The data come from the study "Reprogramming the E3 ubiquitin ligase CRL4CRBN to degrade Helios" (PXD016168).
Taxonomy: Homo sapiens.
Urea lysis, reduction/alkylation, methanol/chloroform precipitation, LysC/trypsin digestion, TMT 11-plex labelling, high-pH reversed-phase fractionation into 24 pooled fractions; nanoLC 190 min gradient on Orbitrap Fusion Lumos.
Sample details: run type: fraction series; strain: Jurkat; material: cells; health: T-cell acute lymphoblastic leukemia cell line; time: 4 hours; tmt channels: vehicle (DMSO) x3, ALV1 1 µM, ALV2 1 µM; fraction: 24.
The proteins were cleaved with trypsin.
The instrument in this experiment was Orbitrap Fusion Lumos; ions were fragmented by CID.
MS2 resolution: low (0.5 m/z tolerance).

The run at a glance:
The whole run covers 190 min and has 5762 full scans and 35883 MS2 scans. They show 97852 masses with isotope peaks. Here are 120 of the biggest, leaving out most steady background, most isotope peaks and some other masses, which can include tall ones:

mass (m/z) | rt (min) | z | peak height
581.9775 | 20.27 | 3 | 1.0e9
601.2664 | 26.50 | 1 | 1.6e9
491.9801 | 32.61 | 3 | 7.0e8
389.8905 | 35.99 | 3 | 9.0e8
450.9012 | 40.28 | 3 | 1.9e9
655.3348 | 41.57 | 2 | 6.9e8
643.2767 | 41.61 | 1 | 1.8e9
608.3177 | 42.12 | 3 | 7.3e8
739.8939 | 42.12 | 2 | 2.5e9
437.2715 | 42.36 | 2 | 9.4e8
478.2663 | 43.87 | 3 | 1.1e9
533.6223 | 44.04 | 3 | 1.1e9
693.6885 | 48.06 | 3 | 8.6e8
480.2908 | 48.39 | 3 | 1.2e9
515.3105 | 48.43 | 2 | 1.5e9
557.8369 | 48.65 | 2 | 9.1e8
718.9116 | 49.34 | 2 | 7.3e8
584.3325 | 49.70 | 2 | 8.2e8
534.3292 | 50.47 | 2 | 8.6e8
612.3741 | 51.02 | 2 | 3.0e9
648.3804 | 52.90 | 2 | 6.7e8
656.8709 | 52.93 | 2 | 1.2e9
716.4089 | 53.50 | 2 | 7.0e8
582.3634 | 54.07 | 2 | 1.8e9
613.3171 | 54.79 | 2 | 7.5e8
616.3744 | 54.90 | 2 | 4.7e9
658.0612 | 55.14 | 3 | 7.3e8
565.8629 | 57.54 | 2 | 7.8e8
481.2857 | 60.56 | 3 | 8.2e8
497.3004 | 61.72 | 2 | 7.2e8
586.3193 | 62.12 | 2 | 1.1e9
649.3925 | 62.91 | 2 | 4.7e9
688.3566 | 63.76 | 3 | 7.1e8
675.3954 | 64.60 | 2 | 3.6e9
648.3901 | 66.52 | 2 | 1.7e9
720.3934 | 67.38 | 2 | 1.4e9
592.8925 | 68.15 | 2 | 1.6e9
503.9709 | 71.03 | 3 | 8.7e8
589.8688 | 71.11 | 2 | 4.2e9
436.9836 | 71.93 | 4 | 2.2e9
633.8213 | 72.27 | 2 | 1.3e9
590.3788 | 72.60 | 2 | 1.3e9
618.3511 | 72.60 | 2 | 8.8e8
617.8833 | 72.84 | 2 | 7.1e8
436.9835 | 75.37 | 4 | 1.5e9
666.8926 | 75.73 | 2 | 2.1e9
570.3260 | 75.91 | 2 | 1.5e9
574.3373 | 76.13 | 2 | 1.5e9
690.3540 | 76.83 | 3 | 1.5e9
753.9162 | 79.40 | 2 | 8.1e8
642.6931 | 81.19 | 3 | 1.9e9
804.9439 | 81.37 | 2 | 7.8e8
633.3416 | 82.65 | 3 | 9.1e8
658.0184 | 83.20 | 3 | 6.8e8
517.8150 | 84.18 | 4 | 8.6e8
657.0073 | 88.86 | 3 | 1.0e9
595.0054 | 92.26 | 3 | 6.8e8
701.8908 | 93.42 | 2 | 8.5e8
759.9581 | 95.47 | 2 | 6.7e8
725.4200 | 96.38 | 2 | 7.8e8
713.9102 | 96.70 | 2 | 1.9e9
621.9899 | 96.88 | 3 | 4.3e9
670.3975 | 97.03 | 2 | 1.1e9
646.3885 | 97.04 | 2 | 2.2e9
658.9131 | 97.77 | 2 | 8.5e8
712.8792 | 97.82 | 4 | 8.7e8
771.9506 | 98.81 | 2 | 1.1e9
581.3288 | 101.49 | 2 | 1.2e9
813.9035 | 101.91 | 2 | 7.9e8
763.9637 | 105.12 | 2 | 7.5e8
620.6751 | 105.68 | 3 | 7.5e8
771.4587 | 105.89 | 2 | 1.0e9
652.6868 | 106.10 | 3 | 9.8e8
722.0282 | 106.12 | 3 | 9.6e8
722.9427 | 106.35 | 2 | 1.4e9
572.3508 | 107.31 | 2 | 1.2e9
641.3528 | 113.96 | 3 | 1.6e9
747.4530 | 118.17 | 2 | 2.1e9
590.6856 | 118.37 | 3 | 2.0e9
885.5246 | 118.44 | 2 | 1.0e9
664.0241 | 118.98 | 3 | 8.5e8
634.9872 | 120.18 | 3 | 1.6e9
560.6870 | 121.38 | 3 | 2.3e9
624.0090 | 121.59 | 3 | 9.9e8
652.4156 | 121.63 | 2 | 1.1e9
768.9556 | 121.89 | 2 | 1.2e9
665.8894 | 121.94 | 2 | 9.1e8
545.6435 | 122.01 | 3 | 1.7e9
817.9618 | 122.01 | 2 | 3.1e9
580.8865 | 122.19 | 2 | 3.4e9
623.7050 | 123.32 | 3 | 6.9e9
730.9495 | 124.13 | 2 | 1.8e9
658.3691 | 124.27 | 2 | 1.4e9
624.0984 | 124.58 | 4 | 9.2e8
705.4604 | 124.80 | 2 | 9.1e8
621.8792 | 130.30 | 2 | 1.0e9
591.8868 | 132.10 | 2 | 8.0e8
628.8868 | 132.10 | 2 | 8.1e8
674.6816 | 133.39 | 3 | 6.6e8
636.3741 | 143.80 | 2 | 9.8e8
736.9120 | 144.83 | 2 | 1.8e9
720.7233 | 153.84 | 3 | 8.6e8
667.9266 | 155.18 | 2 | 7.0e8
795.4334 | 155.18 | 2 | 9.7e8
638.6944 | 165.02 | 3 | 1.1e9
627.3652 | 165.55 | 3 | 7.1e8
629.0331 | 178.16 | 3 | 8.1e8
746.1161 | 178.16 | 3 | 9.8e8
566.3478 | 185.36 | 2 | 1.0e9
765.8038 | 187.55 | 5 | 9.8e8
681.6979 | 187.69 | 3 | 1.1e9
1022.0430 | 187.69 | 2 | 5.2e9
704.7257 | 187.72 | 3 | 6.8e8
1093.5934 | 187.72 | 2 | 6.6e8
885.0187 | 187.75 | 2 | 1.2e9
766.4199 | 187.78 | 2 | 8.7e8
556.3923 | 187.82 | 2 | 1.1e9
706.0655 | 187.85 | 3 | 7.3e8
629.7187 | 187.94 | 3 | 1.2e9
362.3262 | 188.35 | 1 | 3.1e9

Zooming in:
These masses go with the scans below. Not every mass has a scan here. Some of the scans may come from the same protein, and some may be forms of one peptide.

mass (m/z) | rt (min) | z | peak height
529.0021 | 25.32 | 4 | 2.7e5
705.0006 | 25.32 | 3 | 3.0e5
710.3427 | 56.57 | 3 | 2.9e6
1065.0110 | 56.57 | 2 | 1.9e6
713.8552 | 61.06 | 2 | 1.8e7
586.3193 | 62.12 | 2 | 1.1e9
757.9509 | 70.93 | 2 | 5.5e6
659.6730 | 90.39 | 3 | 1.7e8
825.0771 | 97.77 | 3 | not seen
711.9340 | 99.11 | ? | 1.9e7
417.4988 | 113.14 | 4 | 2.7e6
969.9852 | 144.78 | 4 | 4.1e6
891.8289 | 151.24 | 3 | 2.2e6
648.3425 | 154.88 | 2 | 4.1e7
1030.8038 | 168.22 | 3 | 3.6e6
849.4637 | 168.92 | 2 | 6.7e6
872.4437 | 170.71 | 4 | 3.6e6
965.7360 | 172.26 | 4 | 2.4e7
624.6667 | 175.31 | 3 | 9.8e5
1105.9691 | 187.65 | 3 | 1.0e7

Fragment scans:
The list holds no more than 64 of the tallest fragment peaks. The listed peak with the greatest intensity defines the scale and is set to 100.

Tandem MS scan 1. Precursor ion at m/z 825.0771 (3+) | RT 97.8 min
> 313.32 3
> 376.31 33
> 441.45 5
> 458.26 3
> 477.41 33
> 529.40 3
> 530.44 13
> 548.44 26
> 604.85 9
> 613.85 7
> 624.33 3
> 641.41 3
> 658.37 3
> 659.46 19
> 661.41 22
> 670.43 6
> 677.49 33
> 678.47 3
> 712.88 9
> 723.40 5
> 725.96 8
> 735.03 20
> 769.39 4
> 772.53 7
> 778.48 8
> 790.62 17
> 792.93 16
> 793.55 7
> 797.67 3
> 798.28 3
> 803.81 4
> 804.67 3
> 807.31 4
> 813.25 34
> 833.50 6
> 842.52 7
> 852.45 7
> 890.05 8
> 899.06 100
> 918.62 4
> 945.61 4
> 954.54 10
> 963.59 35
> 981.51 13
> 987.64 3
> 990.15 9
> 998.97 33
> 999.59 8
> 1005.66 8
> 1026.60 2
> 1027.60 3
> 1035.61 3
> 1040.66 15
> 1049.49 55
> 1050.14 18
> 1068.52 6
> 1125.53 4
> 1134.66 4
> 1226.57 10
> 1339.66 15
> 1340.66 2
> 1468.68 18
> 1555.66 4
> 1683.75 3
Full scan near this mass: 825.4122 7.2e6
Rank 1: [TMT6plex]-SC[Carbamidomethyl]M[Oxidation]VEESGTLESQLEATK[TMT6plex]
Match confidence: near certain
From: Spectrin alpha chain, non-erythrocytic 1 (SPTAN1, Q13813)
Labelled peaks: 899.06: b14²⁺ | 1049.49: b17²⁺ | 963.59: b15²⁺ | 477.41: y2 | 677.49: y4 | 998.97: b16²⁺ or y16²⁺ | 376.31: y1 | 548.44: y3 | 661.41: b10-H2O²⁺ | 735.03: b11²⁺ | 659.46: y4-H2O | 1468.68: b11 | 790.62: y5 | 1040.66: b17-H2O²⁺ | 1339.66: b10 | 530.44: y3-H2O | 981.51: b6 | 954.54: b15-H2O²⁺ | 1226.57: b9 | 604.85: b9-H2O²⁺ | 990.15: b16-H2O²⁺ or y16-H2O²⁺ | 725.96: b11-H2O²⁺ | 890.05: b14-H2O²⁺ | 1005.66: y7 | 778.48: b12²⁺ | 613.85: b9²⁺ | 772.53: y5-H2O | 842.52: b13²⁺ | 852.45: b5 | 1068.52: b7 | 670.43: b10²⁺ | 833.50: b13-H2O²⁺ | 723.40: b4 | 1134.66: y8 | 769.39: b12-H2O²⁺ | 1555.66: b12 | 918.62: y6 | 1125.53: b8 | 1683.75: b13 | 678.47: y4 isotope | 987.64: y7-H2O | 624.33: b3 | 1340.66: b10 isotope

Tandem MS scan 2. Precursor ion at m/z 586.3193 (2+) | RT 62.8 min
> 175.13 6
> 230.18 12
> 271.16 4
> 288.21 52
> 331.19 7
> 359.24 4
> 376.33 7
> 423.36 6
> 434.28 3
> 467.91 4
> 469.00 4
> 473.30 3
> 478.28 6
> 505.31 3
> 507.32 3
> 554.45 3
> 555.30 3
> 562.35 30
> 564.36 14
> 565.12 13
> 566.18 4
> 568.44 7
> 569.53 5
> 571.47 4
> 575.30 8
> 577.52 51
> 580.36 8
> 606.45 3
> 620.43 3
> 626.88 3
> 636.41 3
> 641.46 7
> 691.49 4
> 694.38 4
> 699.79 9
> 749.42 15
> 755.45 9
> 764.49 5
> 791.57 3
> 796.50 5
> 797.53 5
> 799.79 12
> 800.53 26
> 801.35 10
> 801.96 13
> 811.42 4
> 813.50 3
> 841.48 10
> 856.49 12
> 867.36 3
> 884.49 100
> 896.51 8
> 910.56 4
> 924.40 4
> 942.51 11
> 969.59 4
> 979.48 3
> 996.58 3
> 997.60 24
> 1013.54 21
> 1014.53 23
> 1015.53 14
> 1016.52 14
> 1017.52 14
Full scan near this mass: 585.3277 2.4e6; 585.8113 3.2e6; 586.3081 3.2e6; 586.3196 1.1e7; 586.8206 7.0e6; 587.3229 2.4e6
Rank 1: [TMT6plex]-ENYLFTR
Match confidence: very likely
From: Putative Polycomb group protein ASXL2 (ASXL2, Q76L83)
Labelled peaks: 577.52: prec-H2O²⁺ | 997.60: b6 | 749.42: b4 | 896.51: b5 | 331.19: a1 | 423.36: y3 | 175.13: y1 | 796.50: y6-NH3 | 969.59: a6 | 359.24: b1 | 636.41: b3 | 813.50: y6 | 473.30: b2 | 979.48: b6-H2O

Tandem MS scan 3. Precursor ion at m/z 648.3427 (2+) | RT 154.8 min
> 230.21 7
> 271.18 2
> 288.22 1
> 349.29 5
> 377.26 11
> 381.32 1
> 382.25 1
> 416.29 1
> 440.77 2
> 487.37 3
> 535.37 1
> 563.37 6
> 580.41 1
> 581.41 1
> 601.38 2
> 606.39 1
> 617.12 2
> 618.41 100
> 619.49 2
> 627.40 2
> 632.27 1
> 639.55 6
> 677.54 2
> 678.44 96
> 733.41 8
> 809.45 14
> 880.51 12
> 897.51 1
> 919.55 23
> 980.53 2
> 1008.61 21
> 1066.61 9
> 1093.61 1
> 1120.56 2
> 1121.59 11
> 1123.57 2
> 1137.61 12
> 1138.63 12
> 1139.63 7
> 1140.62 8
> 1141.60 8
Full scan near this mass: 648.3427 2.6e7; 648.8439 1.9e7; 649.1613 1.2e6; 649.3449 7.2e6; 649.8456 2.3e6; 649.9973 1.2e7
Rank 1: [TMT6plex]-FWDMAQLR
Match confidence: near certain
From: WD repeat-containing protein 55 (WDR55, Q9H6Y2)
Labelled peaks: 618.41: y5 | 678.44: b3 | 919.55: y7 | 1008.61: b6 | 809.45: b4 | 880.51: b5 | 377.26: b1 | 1121.59: b7 | 733.41: y6 | 563.37: b2 | 639.55: prec-H2O²⁺ | 349.29: a1 | 487.37: y4 | 271.18: y2-NH3 | 619.49: y5 isotope | 416.29: y3

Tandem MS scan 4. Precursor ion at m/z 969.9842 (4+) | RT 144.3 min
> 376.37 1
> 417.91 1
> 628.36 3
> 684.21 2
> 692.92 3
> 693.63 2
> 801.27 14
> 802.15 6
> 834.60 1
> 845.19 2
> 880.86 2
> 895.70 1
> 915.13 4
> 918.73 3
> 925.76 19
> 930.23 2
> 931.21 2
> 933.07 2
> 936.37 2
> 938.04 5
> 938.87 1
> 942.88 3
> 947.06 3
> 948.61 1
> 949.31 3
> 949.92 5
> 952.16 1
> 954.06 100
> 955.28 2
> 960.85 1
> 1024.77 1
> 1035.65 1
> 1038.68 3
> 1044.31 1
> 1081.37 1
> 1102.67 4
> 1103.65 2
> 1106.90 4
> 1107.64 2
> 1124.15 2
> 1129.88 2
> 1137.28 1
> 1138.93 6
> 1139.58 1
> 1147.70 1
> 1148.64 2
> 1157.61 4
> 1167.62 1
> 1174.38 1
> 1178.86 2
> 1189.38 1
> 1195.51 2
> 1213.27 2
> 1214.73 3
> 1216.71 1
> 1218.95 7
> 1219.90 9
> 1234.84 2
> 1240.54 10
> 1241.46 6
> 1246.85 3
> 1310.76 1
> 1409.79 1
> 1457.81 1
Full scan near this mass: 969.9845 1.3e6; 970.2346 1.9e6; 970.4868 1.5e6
Rank 1: [TMT6plex]-LM[Oxidation]QQLQDLEEC[Carbamidomethyl]REELDTDEYEETK[TMT6plex]K[TMT6plex] selected as M+1
Match confidence: long shot
Other contenders: [TMT6plex]-LM[Oxidation]QQLQ[Deamidated]DLEEC[Carbamidomethyl]REELDTDEYEETK[TMT6plex]K[TMT6plex], long shot; [TMT6plex]-LM[Oxidation]Q[Deamidated]QLQDLEEC[Carbamidomethyl]REELDTDEYEETK[TMT6plex]K[TMT6plex], long shot; [TMT6plex]-LM[Oxidation]QQ[Deamidated]LQDLEEC[Carbamidomethyl]REELDTDEYEETK[TMT6plex]K[TMT6plex], long shot
From: Protein LZIC (LZIC, Q8WZA0)
Labelled peaks (first sequence): 925.76: y18³⁺ | 801.27: y9²⁺ | 1102.67: b7 | 915.13: y11²⁺ | 1246.85: b18²⁺ | 628.36: y6²⁺ | 692.92: y7²⁺ | 1103.65: b7 isotope

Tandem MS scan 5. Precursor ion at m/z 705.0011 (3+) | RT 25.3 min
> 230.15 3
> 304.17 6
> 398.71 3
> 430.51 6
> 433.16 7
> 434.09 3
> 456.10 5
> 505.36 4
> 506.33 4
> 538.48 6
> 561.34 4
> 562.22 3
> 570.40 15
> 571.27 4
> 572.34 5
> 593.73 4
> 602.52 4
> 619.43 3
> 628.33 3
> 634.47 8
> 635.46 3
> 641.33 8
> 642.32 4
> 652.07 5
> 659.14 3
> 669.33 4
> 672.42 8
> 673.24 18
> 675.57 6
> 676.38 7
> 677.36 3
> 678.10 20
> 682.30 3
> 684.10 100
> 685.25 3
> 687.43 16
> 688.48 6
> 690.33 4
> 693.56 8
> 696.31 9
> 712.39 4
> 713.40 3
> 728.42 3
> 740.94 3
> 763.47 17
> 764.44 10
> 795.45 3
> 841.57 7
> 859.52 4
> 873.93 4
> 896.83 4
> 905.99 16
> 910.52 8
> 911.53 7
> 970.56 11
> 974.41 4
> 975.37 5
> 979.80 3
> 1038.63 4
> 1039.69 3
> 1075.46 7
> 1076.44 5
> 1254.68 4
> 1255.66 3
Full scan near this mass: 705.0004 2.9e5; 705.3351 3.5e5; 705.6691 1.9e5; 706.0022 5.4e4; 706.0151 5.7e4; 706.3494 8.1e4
Rank 1: K[TMT6plex]FEEFQTDM[Oxidation]AAHEER
Match confidence: very likely
From: Spectrin alpha chain, non-erythrocytic 1 (SPTAN1, Q13813)
Labelled peaks: 763.47: b4 | 570.40: b7²⁺ or y4 | 764.44: b4 isotope | 910.52: b5 | 641.33: y5 | 634.47: b3 | 1075.46: y9 | 433.16: y3 | 538.48: y9²⁺ | 304.17: y2 | 1076.44: y9 isotope | 642.32: y5 isotope | 505.36: b2 | 602.52: y10²⁺ | 974.41: y8 | 1038.63: b6 | 712.39: y6 | 859.52: y7 | 1254.68: b8 | 1255.66: b8 isotope | 635.46: b3 isotope | 434.09: y3 isotope

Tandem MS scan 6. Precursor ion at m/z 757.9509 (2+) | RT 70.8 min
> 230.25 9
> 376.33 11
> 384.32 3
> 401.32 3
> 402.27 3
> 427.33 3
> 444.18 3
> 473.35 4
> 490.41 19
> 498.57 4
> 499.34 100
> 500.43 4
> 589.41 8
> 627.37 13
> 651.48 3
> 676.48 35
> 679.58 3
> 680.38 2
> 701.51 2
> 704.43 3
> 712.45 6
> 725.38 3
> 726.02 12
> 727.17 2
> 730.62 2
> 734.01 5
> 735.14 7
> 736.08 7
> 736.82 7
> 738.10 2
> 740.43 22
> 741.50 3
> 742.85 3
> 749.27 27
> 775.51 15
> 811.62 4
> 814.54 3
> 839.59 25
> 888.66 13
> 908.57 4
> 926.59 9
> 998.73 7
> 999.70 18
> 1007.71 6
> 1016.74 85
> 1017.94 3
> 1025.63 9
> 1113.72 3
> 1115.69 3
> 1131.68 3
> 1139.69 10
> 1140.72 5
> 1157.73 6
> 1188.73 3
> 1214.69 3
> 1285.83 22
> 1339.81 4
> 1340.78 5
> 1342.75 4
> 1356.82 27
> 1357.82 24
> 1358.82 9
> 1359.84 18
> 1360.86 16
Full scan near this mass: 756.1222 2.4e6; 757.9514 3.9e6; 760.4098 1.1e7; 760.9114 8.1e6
Rank 1: [TMT6plex]-PGDQLVSVNK[TMT6plex]
Match confidence: near certain
From: Syntaxin-binding protein 4 (STXBP4, Q6ZWJ1)
Labelled peaks: 499.34: b3 | 1016.74: y7 | 676.48: y4 | 749.27: prec-H2O²⁺ | 839.59: b6 | 740.43: b5 | 490.41: y2 | 999.70: y7-NH3 | 775.51: y5 | 627.37: b4 | 888.66: y6 | 376.33: y1 | 1139.69: b9 | 926.59: b7 | 1025.63: b8 | 589.41: y3 | 998.73: y7-H2O | 712.45: a5 | 1007.71: b8-H2O | 1140.72: b9 isotope | 908.57: b7-H2O | 811.62: a6 | 500.43: b3 isotope | 473.35: y2-NH3 | 1017.94: y7 isotope | 1188.73: y9 | 384.32: b2 | 1131.68: y8 | 1113.72: y8-H2O | 741.50: b5 isotope

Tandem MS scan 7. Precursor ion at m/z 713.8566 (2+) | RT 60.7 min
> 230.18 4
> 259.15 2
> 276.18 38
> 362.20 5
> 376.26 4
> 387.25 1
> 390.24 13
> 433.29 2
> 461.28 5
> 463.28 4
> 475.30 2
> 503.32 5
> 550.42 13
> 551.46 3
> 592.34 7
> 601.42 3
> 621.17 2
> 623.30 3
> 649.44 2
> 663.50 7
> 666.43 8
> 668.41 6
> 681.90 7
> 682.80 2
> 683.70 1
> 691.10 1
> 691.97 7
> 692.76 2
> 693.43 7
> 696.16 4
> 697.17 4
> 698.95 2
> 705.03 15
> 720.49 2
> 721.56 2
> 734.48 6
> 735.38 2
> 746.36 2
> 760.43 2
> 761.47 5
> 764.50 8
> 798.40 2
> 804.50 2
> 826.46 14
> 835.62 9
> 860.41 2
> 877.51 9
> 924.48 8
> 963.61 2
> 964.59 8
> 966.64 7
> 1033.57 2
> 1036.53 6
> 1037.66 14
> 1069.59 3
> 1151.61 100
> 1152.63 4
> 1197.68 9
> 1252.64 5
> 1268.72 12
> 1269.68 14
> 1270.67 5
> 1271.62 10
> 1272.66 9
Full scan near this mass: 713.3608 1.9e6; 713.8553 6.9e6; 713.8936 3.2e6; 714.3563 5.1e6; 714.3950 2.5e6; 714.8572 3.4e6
Rank 1: [TMT6plex]-C[Carbamidomethyl]IYC[Carbamidomethyl]PIDTR
Match confidence: near certain
From: Integrator complex subunit 9 (INTS9, Q9NV88)
Labelled peaks: 1151.61: b7 | 276.18: y2 | 705.03: prec-H2O²⁺ | 1037.66: y8 | 826.46: b4 | 390.24: b1 | 666.43: b3 | 924.48: y7 | 1036.53: b6 | 503.32: b2 | 362.20: a1 | 761.47: y6 | 1252.64: b8 | 1152.63: b7 isotope | 601.42: y5 | 259.15: y2-NH3 | 475.30: a2

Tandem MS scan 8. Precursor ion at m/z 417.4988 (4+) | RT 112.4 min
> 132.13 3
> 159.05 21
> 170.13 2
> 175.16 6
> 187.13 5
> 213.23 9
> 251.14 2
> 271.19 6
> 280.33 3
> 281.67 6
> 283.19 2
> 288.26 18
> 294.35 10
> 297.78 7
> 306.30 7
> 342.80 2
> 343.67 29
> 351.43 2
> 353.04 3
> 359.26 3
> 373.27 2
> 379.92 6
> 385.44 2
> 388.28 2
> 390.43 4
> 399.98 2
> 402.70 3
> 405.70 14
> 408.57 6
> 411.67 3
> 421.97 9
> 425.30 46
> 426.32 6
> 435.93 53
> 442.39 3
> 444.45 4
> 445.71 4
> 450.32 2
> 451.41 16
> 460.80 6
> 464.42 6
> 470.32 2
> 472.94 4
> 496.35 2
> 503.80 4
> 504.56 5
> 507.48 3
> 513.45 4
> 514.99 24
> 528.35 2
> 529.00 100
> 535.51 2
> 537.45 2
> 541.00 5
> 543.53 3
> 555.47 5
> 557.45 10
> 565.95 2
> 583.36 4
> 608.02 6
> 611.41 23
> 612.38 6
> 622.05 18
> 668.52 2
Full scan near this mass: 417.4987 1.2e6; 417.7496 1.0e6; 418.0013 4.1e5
Rank 1: [TMT6plex]-K[TMT6plex]PWWWHLR
Match confidence: near certain
From: Cystathionine beta-synthase (CBS, P35520)
Labelled peaks: 529.00: b4²⁺ | 435.93: b3²⁺ | 425.30: y3 | 611.41: y4 | 159.05: W immonium | 288.26: y2 | 622.05: b5²⁺ | 294.35: b1²⁺ | 213.23: y3²⁺ | 426.32: y3 isotope | 175.16: y1 | 612.38: y4 isotope

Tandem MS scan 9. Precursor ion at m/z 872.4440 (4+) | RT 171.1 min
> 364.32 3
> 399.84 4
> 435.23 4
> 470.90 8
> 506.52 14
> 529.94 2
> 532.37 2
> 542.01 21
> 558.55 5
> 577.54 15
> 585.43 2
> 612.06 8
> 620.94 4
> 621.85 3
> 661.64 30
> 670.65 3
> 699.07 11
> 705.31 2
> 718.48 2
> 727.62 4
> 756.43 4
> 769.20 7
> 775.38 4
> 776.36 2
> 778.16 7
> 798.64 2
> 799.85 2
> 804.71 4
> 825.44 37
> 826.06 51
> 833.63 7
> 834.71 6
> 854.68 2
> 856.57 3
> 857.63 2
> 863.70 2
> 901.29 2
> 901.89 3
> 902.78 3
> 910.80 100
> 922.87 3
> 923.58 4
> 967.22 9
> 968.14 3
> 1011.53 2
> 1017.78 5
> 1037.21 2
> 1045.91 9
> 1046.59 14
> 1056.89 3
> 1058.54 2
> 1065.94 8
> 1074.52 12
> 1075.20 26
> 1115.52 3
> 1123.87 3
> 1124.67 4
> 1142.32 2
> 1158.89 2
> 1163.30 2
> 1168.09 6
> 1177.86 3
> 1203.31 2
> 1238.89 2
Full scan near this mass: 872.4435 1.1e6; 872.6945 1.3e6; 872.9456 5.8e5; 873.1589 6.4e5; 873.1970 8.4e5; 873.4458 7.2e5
Rank 1: [TMT6plex]-AAAAAAAAAAAAASVGGTIPGPGPGGGQGPGEGGEGQTAR
Match confidence: near certain
From: Putative Polycomb group protein ASXL2 (ASXL2, Q76L83)
Labelled peaks: 910.80: y21²⁺ | 542.01: b12²⁺ | 577.54: b13²⁺ | 506.52: b11²⁺ | 1074.52: y25²⁺ | 699.07: b16²⁺ or y16-H2O²⁺ | 1045.91: y24²⁺ | 967.22: y22²⁺ | 470.90: b10²⁺ | 1017.78: y23²⁺ | 775.38: y8 | 756.43: y17²⁺ | 1115.52: y12 | 1203.31: y28²⁺ | 776.36: y8 isotope

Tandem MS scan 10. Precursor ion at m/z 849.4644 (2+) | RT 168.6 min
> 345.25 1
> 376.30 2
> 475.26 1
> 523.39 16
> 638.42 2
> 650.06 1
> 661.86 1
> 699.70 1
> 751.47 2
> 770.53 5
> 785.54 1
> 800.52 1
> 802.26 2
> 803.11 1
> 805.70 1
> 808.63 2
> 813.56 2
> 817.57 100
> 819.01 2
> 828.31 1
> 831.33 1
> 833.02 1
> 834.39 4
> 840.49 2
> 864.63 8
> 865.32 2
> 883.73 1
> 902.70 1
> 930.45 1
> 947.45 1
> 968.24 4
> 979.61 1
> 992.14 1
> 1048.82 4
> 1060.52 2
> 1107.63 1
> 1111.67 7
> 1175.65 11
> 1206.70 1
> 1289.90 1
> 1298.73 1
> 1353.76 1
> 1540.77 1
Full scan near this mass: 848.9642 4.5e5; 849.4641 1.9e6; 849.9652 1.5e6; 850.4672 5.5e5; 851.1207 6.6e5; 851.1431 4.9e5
Rank 1: [TMT6plex]-DM[Oxidation]VQDLLDFK[TMT6plex]
Match confidence: near certain
From: Cullin-4A (CUL4A, Q13619)
Labelled peaks: 523.39: y2 | 1175.65: b8 | 864.63: y5 | 834.39: b5 | 751.47: y4 | 840.49: prec-H2O²⁺ | 638.42: y3 | 376.30: y1 | 947.45: b6

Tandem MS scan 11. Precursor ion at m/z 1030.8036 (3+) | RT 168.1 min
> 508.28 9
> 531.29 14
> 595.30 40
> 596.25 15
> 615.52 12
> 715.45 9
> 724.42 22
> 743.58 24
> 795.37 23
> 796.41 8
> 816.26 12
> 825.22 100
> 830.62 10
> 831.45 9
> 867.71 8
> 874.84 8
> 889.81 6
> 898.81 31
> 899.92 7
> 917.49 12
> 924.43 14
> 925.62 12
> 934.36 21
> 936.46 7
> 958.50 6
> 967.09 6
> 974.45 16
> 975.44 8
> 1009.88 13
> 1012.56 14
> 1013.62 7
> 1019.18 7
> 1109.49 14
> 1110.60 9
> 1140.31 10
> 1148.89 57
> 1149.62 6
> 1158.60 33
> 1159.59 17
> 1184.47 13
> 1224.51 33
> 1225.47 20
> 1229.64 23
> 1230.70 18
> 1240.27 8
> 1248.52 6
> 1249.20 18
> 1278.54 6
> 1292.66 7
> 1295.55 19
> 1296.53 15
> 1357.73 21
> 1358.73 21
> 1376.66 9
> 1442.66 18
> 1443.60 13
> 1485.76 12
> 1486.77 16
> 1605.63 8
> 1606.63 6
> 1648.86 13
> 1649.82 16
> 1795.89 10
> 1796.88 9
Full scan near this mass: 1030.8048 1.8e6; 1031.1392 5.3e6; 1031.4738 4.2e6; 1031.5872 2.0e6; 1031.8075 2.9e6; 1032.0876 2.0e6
Rank 1: [TMT6plex]-QDLEDSLQAQQYFADANEAESWM[Oxidation]R
Match confidence: near certain
From: Spectrin alpha chain, non-erythrocytic 1 (SPTAN1, Q13813)
Labelled peaks: 825.22: b12²⁺ | 1148.89: b18²⁺ | 595.30: y4 | 1224.51: y10 | 1158.60: b8 | 898.81: b13²⁺ | 743.58: b11²⁺ | 795.37: y6 | 1229.64: b9 | 724.42: y5 | 934.36: b14²⁺ | 1357.73: b10 | 1225.47: y10 isotope | 1295.55: y11 | 1442.66: y12 | 1230.70: b9 isotope | 1159.59: b8 isotope | 1649.82: b12 isotope | 1296.53: y11 isotope | 596.25: y4 isotope | 924.43: y7 | 1109.49: y9 | 1012.56: b7-H2O | 1184.47: b19²⁺ | 1443.60: y12 isotope | 1648.86: b12 | 917.49: b6 | 1485.76: b11 | 615.52: b9²⁺ | 1795.89: b13 | 1796.88: b13 isotope | 715.45: b4 | 508.28: y3 | 1110.60: y9 isotope | 796.41: y6 isotope | 867.71: y14²⁺ | 1605.63: y13 | 1248.52: b20²⁺ | 967.09: y16²⁺ | 1606.63: y13 isotope | 1278.54: y11-NH3

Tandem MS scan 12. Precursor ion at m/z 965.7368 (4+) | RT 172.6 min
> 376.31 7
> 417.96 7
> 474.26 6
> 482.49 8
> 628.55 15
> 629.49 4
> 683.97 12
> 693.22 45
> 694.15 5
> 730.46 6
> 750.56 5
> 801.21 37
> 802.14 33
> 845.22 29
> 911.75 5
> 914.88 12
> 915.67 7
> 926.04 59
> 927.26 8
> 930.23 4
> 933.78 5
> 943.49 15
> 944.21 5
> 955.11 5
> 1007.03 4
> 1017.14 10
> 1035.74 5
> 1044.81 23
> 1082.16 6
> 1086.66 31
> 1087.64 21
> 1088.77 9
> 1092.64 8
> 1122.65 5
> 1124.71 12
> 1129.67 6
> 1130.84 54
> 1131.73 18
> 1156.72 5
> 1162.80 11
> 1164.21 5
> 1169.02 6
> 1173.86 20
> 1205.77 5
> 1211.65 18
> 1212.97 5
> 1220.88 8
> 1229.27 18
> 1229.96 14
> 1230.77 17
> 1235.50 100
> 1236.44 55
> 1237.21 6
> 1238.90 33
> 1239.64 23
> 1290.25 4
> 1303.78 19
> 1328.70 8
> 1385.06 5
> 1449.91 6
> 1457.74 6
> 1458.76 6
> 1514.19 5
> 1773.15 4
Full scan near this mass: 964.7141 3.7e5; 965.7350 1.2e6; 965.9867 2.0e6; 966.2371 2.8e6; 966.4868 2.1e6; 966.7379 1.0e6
Rank 1: [TMT6plex]-LMQQLQDLEEC[Carbamidomethyl]REELDTDEYEETK[TMT6plex]K[TMT6plex]
Match confidence: near certain
From: Protein LZIC (LZIC, Q8WZA0)
Labelled peaks: 1130.84: b16²⁺ | 693.22: y7²⁺ | 801.21: y9²⁺ | 1238.90: b18²⁺ | 1086.66: b7 | 845.22: y16³⁺ | 1087.64: b7 isotope | 628.55: y6²⁺ | 1229.96: b18-H2O²⁺ or b18-NH3²⁺ | 914.88: y11²⁺ | 1092.64: y5 | 482.49: y4²⁺ | 1328.70: b9 | 376.31: y1 | 417.96: y3²⁺ | 730.46: b4 | 1457.74: b10 | 1458.76: b10 isotope | 474.26: b2 | 1129.67: y23³⁺ | 750.56: y8²⁺

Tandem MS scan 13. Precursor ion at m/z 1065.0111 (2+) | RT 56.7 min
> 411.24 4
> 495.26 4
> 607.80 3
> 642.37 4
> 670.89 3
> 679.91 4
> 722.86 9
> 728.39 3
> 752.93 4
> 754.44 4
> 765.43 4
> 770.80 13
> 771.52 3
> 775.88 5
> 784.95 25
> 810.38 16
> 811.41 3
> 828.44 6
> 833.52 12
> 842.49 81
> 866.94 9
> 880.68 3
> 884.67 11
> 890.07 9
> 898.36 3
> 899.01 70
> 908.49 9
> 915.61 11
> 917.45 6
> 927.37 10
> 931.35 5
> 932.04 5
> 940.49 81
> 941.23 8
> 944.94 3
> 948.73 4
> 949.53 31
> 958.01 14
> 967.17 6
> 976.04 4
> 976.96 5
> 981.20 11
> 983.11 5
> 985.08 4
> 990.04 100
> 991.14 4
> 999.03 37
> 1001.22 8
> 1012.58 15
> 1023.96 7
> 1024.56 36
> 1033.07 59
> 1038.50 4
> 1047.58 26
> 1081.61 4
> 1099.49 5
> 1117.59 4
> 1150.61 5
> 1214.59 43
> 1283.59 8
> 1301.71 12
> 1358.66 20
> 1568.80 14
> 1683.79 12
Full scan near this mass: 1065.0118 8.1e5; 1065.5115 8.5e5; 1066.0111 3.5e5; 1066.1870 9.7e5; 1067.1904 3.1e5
Rank 1: [TMT6plex]-QHM[Oxidation]QNQSDSGPIDLTVN
Match confidence: near certain
From: Cullin-4A (CUL4A, Q13619)
Labelled peaks: 842.49: b13²⁺ | 899.01: b14²⁺ | 1214.59: b8 | 999.03: b16²⁺ | 949.53: b15²⁺ | 784.95: b12²⁺ | 1358.66: b10 | 1012.58: b6 | 1568.80: b12 | 833.52: b13-H2O²⁺ | 1683.79: b13 | 1301.71: b9 | 884.67: b5 | 915.61: y9 | 890.07: b14-H2O²⁺ | 1283.59: b9-H2O | 828.44: y8 | 495.26: b2 | 1117.59: y11 | 642.37: b3 | 1081.61: b7-H2O | 754.44: y7-NH3 | 679.91: b10²⁺ | 771.52: y7 | 728.39: b11²⁺

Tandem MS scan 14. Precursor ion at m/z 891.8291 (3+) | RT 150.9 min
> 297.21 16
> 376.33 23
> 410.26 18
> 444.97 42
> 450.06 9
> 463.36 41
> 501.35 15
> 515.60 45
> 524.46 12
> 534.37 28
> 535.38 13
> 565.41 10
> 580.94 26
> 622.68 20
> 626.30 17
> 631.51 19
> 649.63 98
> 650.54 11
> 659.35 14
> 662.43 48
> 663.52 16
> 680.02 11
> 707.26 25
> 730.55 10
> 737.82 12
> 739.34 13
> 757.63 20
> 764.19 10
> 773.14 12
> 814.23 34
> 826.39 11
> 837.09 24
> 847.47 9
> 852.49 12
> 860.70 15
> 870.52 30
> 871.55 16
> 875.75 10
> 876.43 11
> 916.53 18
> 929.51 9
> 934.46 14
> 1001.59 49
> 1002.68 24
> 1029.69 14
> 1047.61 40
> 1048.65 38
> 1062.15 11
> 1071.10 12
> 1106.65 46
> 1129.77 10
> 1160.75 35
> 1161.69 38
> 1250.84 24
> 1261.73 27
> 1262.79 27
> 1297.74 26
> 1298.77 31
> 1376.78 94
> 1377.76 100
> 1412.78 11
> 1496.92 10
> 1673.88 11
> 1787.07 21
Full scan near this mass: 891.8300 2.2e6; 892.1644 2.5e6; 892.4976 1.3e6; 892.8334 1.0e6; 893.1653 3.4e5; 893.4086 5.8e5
Rank 1: [TMT6plex]-QLSTSTSILTDPAQLPEQASK[TMT6plex]
Match confidence: near certain
From: MLX-interacting protein (MLXIP, Q9HAP2)
Labelled peaks: 1377.76: b11 isotope | 649.63: y10²⁺ | 1376.78: b11 | 1001.59: y7 | 662.43: y4 | 444.97: y6²⁺ | 463.36: y2 | 1047.61: b8 | 1160.75: b9 | 814.23: y13²⁺ | 870.52: y14²⁺ | 534.37: y3 | 1261.73: b10 | 1297.74: y10 | 707.26: y11²⁺ | 837.09: b14²⁺ | 1002.68: y7 isotope | 376.33: y1 | 757.63: y12²⁺ | 631.51: b10²⁺ | 916.53: b7-H2O | 663.52: y4 isotope | 501.35: y7²⁺ | 934.46: b7 | 659.35: b4 | 1029.69: b8-H2O | 535.38: y3 isotope | 524.46: b8²⁺ | 773.14: b13²⁺ | 680.02: b11-H2O²⁺ | 1412.78: y11 | 565.41: y8²⁺ | 1129.77: y8 | 764.19: b13-H2O²⁺ | 847.47: b6

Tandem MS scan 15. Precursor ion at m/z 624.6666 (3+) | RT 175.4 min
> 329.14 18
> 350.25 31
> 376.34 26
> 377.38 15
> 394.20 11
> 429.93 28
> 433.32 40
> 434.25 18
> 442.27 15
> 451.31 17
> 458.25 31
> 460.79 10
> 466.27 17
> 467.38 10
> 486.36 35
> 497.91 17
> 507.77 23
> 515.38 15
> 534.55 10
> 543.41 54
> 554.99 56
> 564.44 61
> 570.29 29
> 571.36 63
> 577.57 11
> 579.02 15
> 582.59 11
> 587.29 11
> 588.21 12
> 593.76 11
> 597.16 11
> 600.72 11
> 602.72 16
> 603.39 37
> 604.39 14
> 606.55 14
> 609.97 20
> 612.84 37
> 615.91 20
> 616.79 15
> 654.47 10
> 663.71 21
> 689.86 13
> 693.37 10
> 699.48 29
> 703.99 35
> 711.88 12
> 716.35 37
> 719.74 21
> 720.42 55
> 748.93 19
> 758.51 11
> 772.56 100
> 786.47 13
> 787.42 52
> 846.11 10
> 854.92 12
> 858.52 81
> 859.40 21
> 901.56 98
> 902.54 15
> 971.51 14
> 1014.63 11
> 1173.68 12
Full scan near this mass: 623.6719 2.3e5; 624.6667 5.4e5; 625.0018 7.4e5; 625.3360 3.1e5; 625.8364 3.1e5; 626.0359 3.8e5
Rank 1: [TMT6plex]-DLIQSDIAALHHFY
Match confidence: near certain
From: N-lysine methyltransferase SMYD2 (SMYD2, Q9NRG4)
Labelled peaks: 772.56: b12²⁺ | 901.56: b6 | 858.52: y7 | 571.36: b3 | 564.44: b13³⁺ | 543.41: a3 or b8²⁺ | 787.42: y6 | 603.39: y4 | 716.35: y5 | 486.36: y8²⁺ | 703.99: b11²⁺ | 458.25: b2 | 699.48: b4 | 429.93: y7²⁺ | 507.77: b7²⁺ | 859.40: y7 isotope | 329.14: y2 | 466.27: y3 | 579.02: b9²⁺ | 902.54: b6 isotope | 971.51: y8 | 604.39: y4 isotope | 786.47: b5 | 1173.68: y10 | 587.29: y10²⁺ | 758.51: a5 | 1014.63: b7 | 846.11: b13²⁺

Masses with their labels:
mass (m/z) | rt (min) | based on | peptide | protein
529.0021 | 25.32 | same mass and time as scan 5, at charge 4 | K[TMT6plex]FEEFQTDM[Oxidation]AAHEER | SPTAN1
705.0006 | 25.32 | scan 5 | K[TMT6plex]FEEFQTDM[Oxidation]AAHEER | SPTAN1
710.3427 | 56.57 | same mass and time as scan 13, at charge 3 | [TMT6plex]-QHM[Oxidation]QNQSDSGPIDLTVN | CUL4A
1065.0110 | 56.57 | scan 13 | [TMT6plex]-QHM[Oxidation]QNQSDSGPIDLTVN | CUL4A
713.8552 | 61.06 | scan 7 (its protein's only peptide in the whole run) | [TMT6plex]-C[Carbamidomethyl]IYC[Carbamidomethyl]PIDTR | INTS9 (rests on one peptide)
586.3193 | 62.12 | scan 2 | [TMT6plex]-ENYLFTR | ASXL2
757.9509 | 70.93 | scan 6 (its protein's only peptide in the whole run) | [TMT6plex]-PGDQLVSVNK[TMT6plex] | STXBP4 (rests on one peptide)
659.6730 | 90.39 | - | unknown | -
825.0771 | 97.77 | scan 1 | [TMT6plex]-SC[Carbamidomethyl]M[Oxidation]VEESGTLESQLEATK[TMT6plex] | SPTAN1
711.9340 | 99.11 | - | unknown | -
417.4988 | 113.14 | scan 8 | [TMT6plex]-K[TMT6plex]PWWWHLR | CBS
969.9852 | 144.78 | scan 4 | [TMT6plex]-LM[Oxidation]QQLQDLEEC[Carbamidomethyl]REELDTDEYEETK[TMT6plex]K[TMT6plex] selected as M+1 (modification uncertain) | LZIC
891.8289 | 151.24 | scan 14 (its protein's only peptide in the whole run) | [TMT6plex]-QLSTSTSILTDPAQLPEQASK[TMT6plex] | MLXIP (rests on one peptide)
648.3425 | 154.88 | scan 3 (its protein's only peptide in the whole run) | [TMT6plex]-FWDMAQLR | WDR55 (rests on one peptide)
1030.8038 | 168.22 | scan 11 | [TMT6plex]-QDLEDSLQAQQYFADANEAESWM[Oxidation]R | SPTAN1
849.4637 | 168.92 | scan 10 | [TMT6plex]-DM[Oxidation]VQDLLDFK[TMT6plex] | CUL4A
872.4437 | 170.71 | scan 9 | [TMT6plex]-AAAAAAAAAAAAASVGGTIPGPGPGGGQGPGEGGEGQTAR | ASXL2
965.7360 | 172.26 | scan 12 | [TMT6plex]-LMQQLQDLEEC[Carbamidomethyl]REELDTDEYEETK[TMT6plex]K[TMT6plex] | LZIC
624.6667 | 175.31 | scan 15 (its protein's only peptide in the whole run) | [TMT6plex]-DLIQSDIAALHHFY | SMYD2 (rests on one peptide)
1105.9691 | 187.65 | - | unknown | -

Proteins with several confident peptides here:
- Scans 1, 5 and 11: 3 peptides of Spectrin alpha chain, non-erythrocytic 1 (SPTAN1, Q13813). These scans cover residues 190-204, 884-907 and 2232-2249 of its 2472 residues.
- Scans 2 and 9: 2 peptides of Putative Polycomb group protein ASXL2 (ASXL2, Q76L83). These scans cover residues 672-711 and 1246-1252 of its 1435 residues.
- Scans 10 and 13: 2 peptides of Cullin-4A (CUL4A, Q13619). These scans cover residues 360-369 and 510-526 of its 759 residues.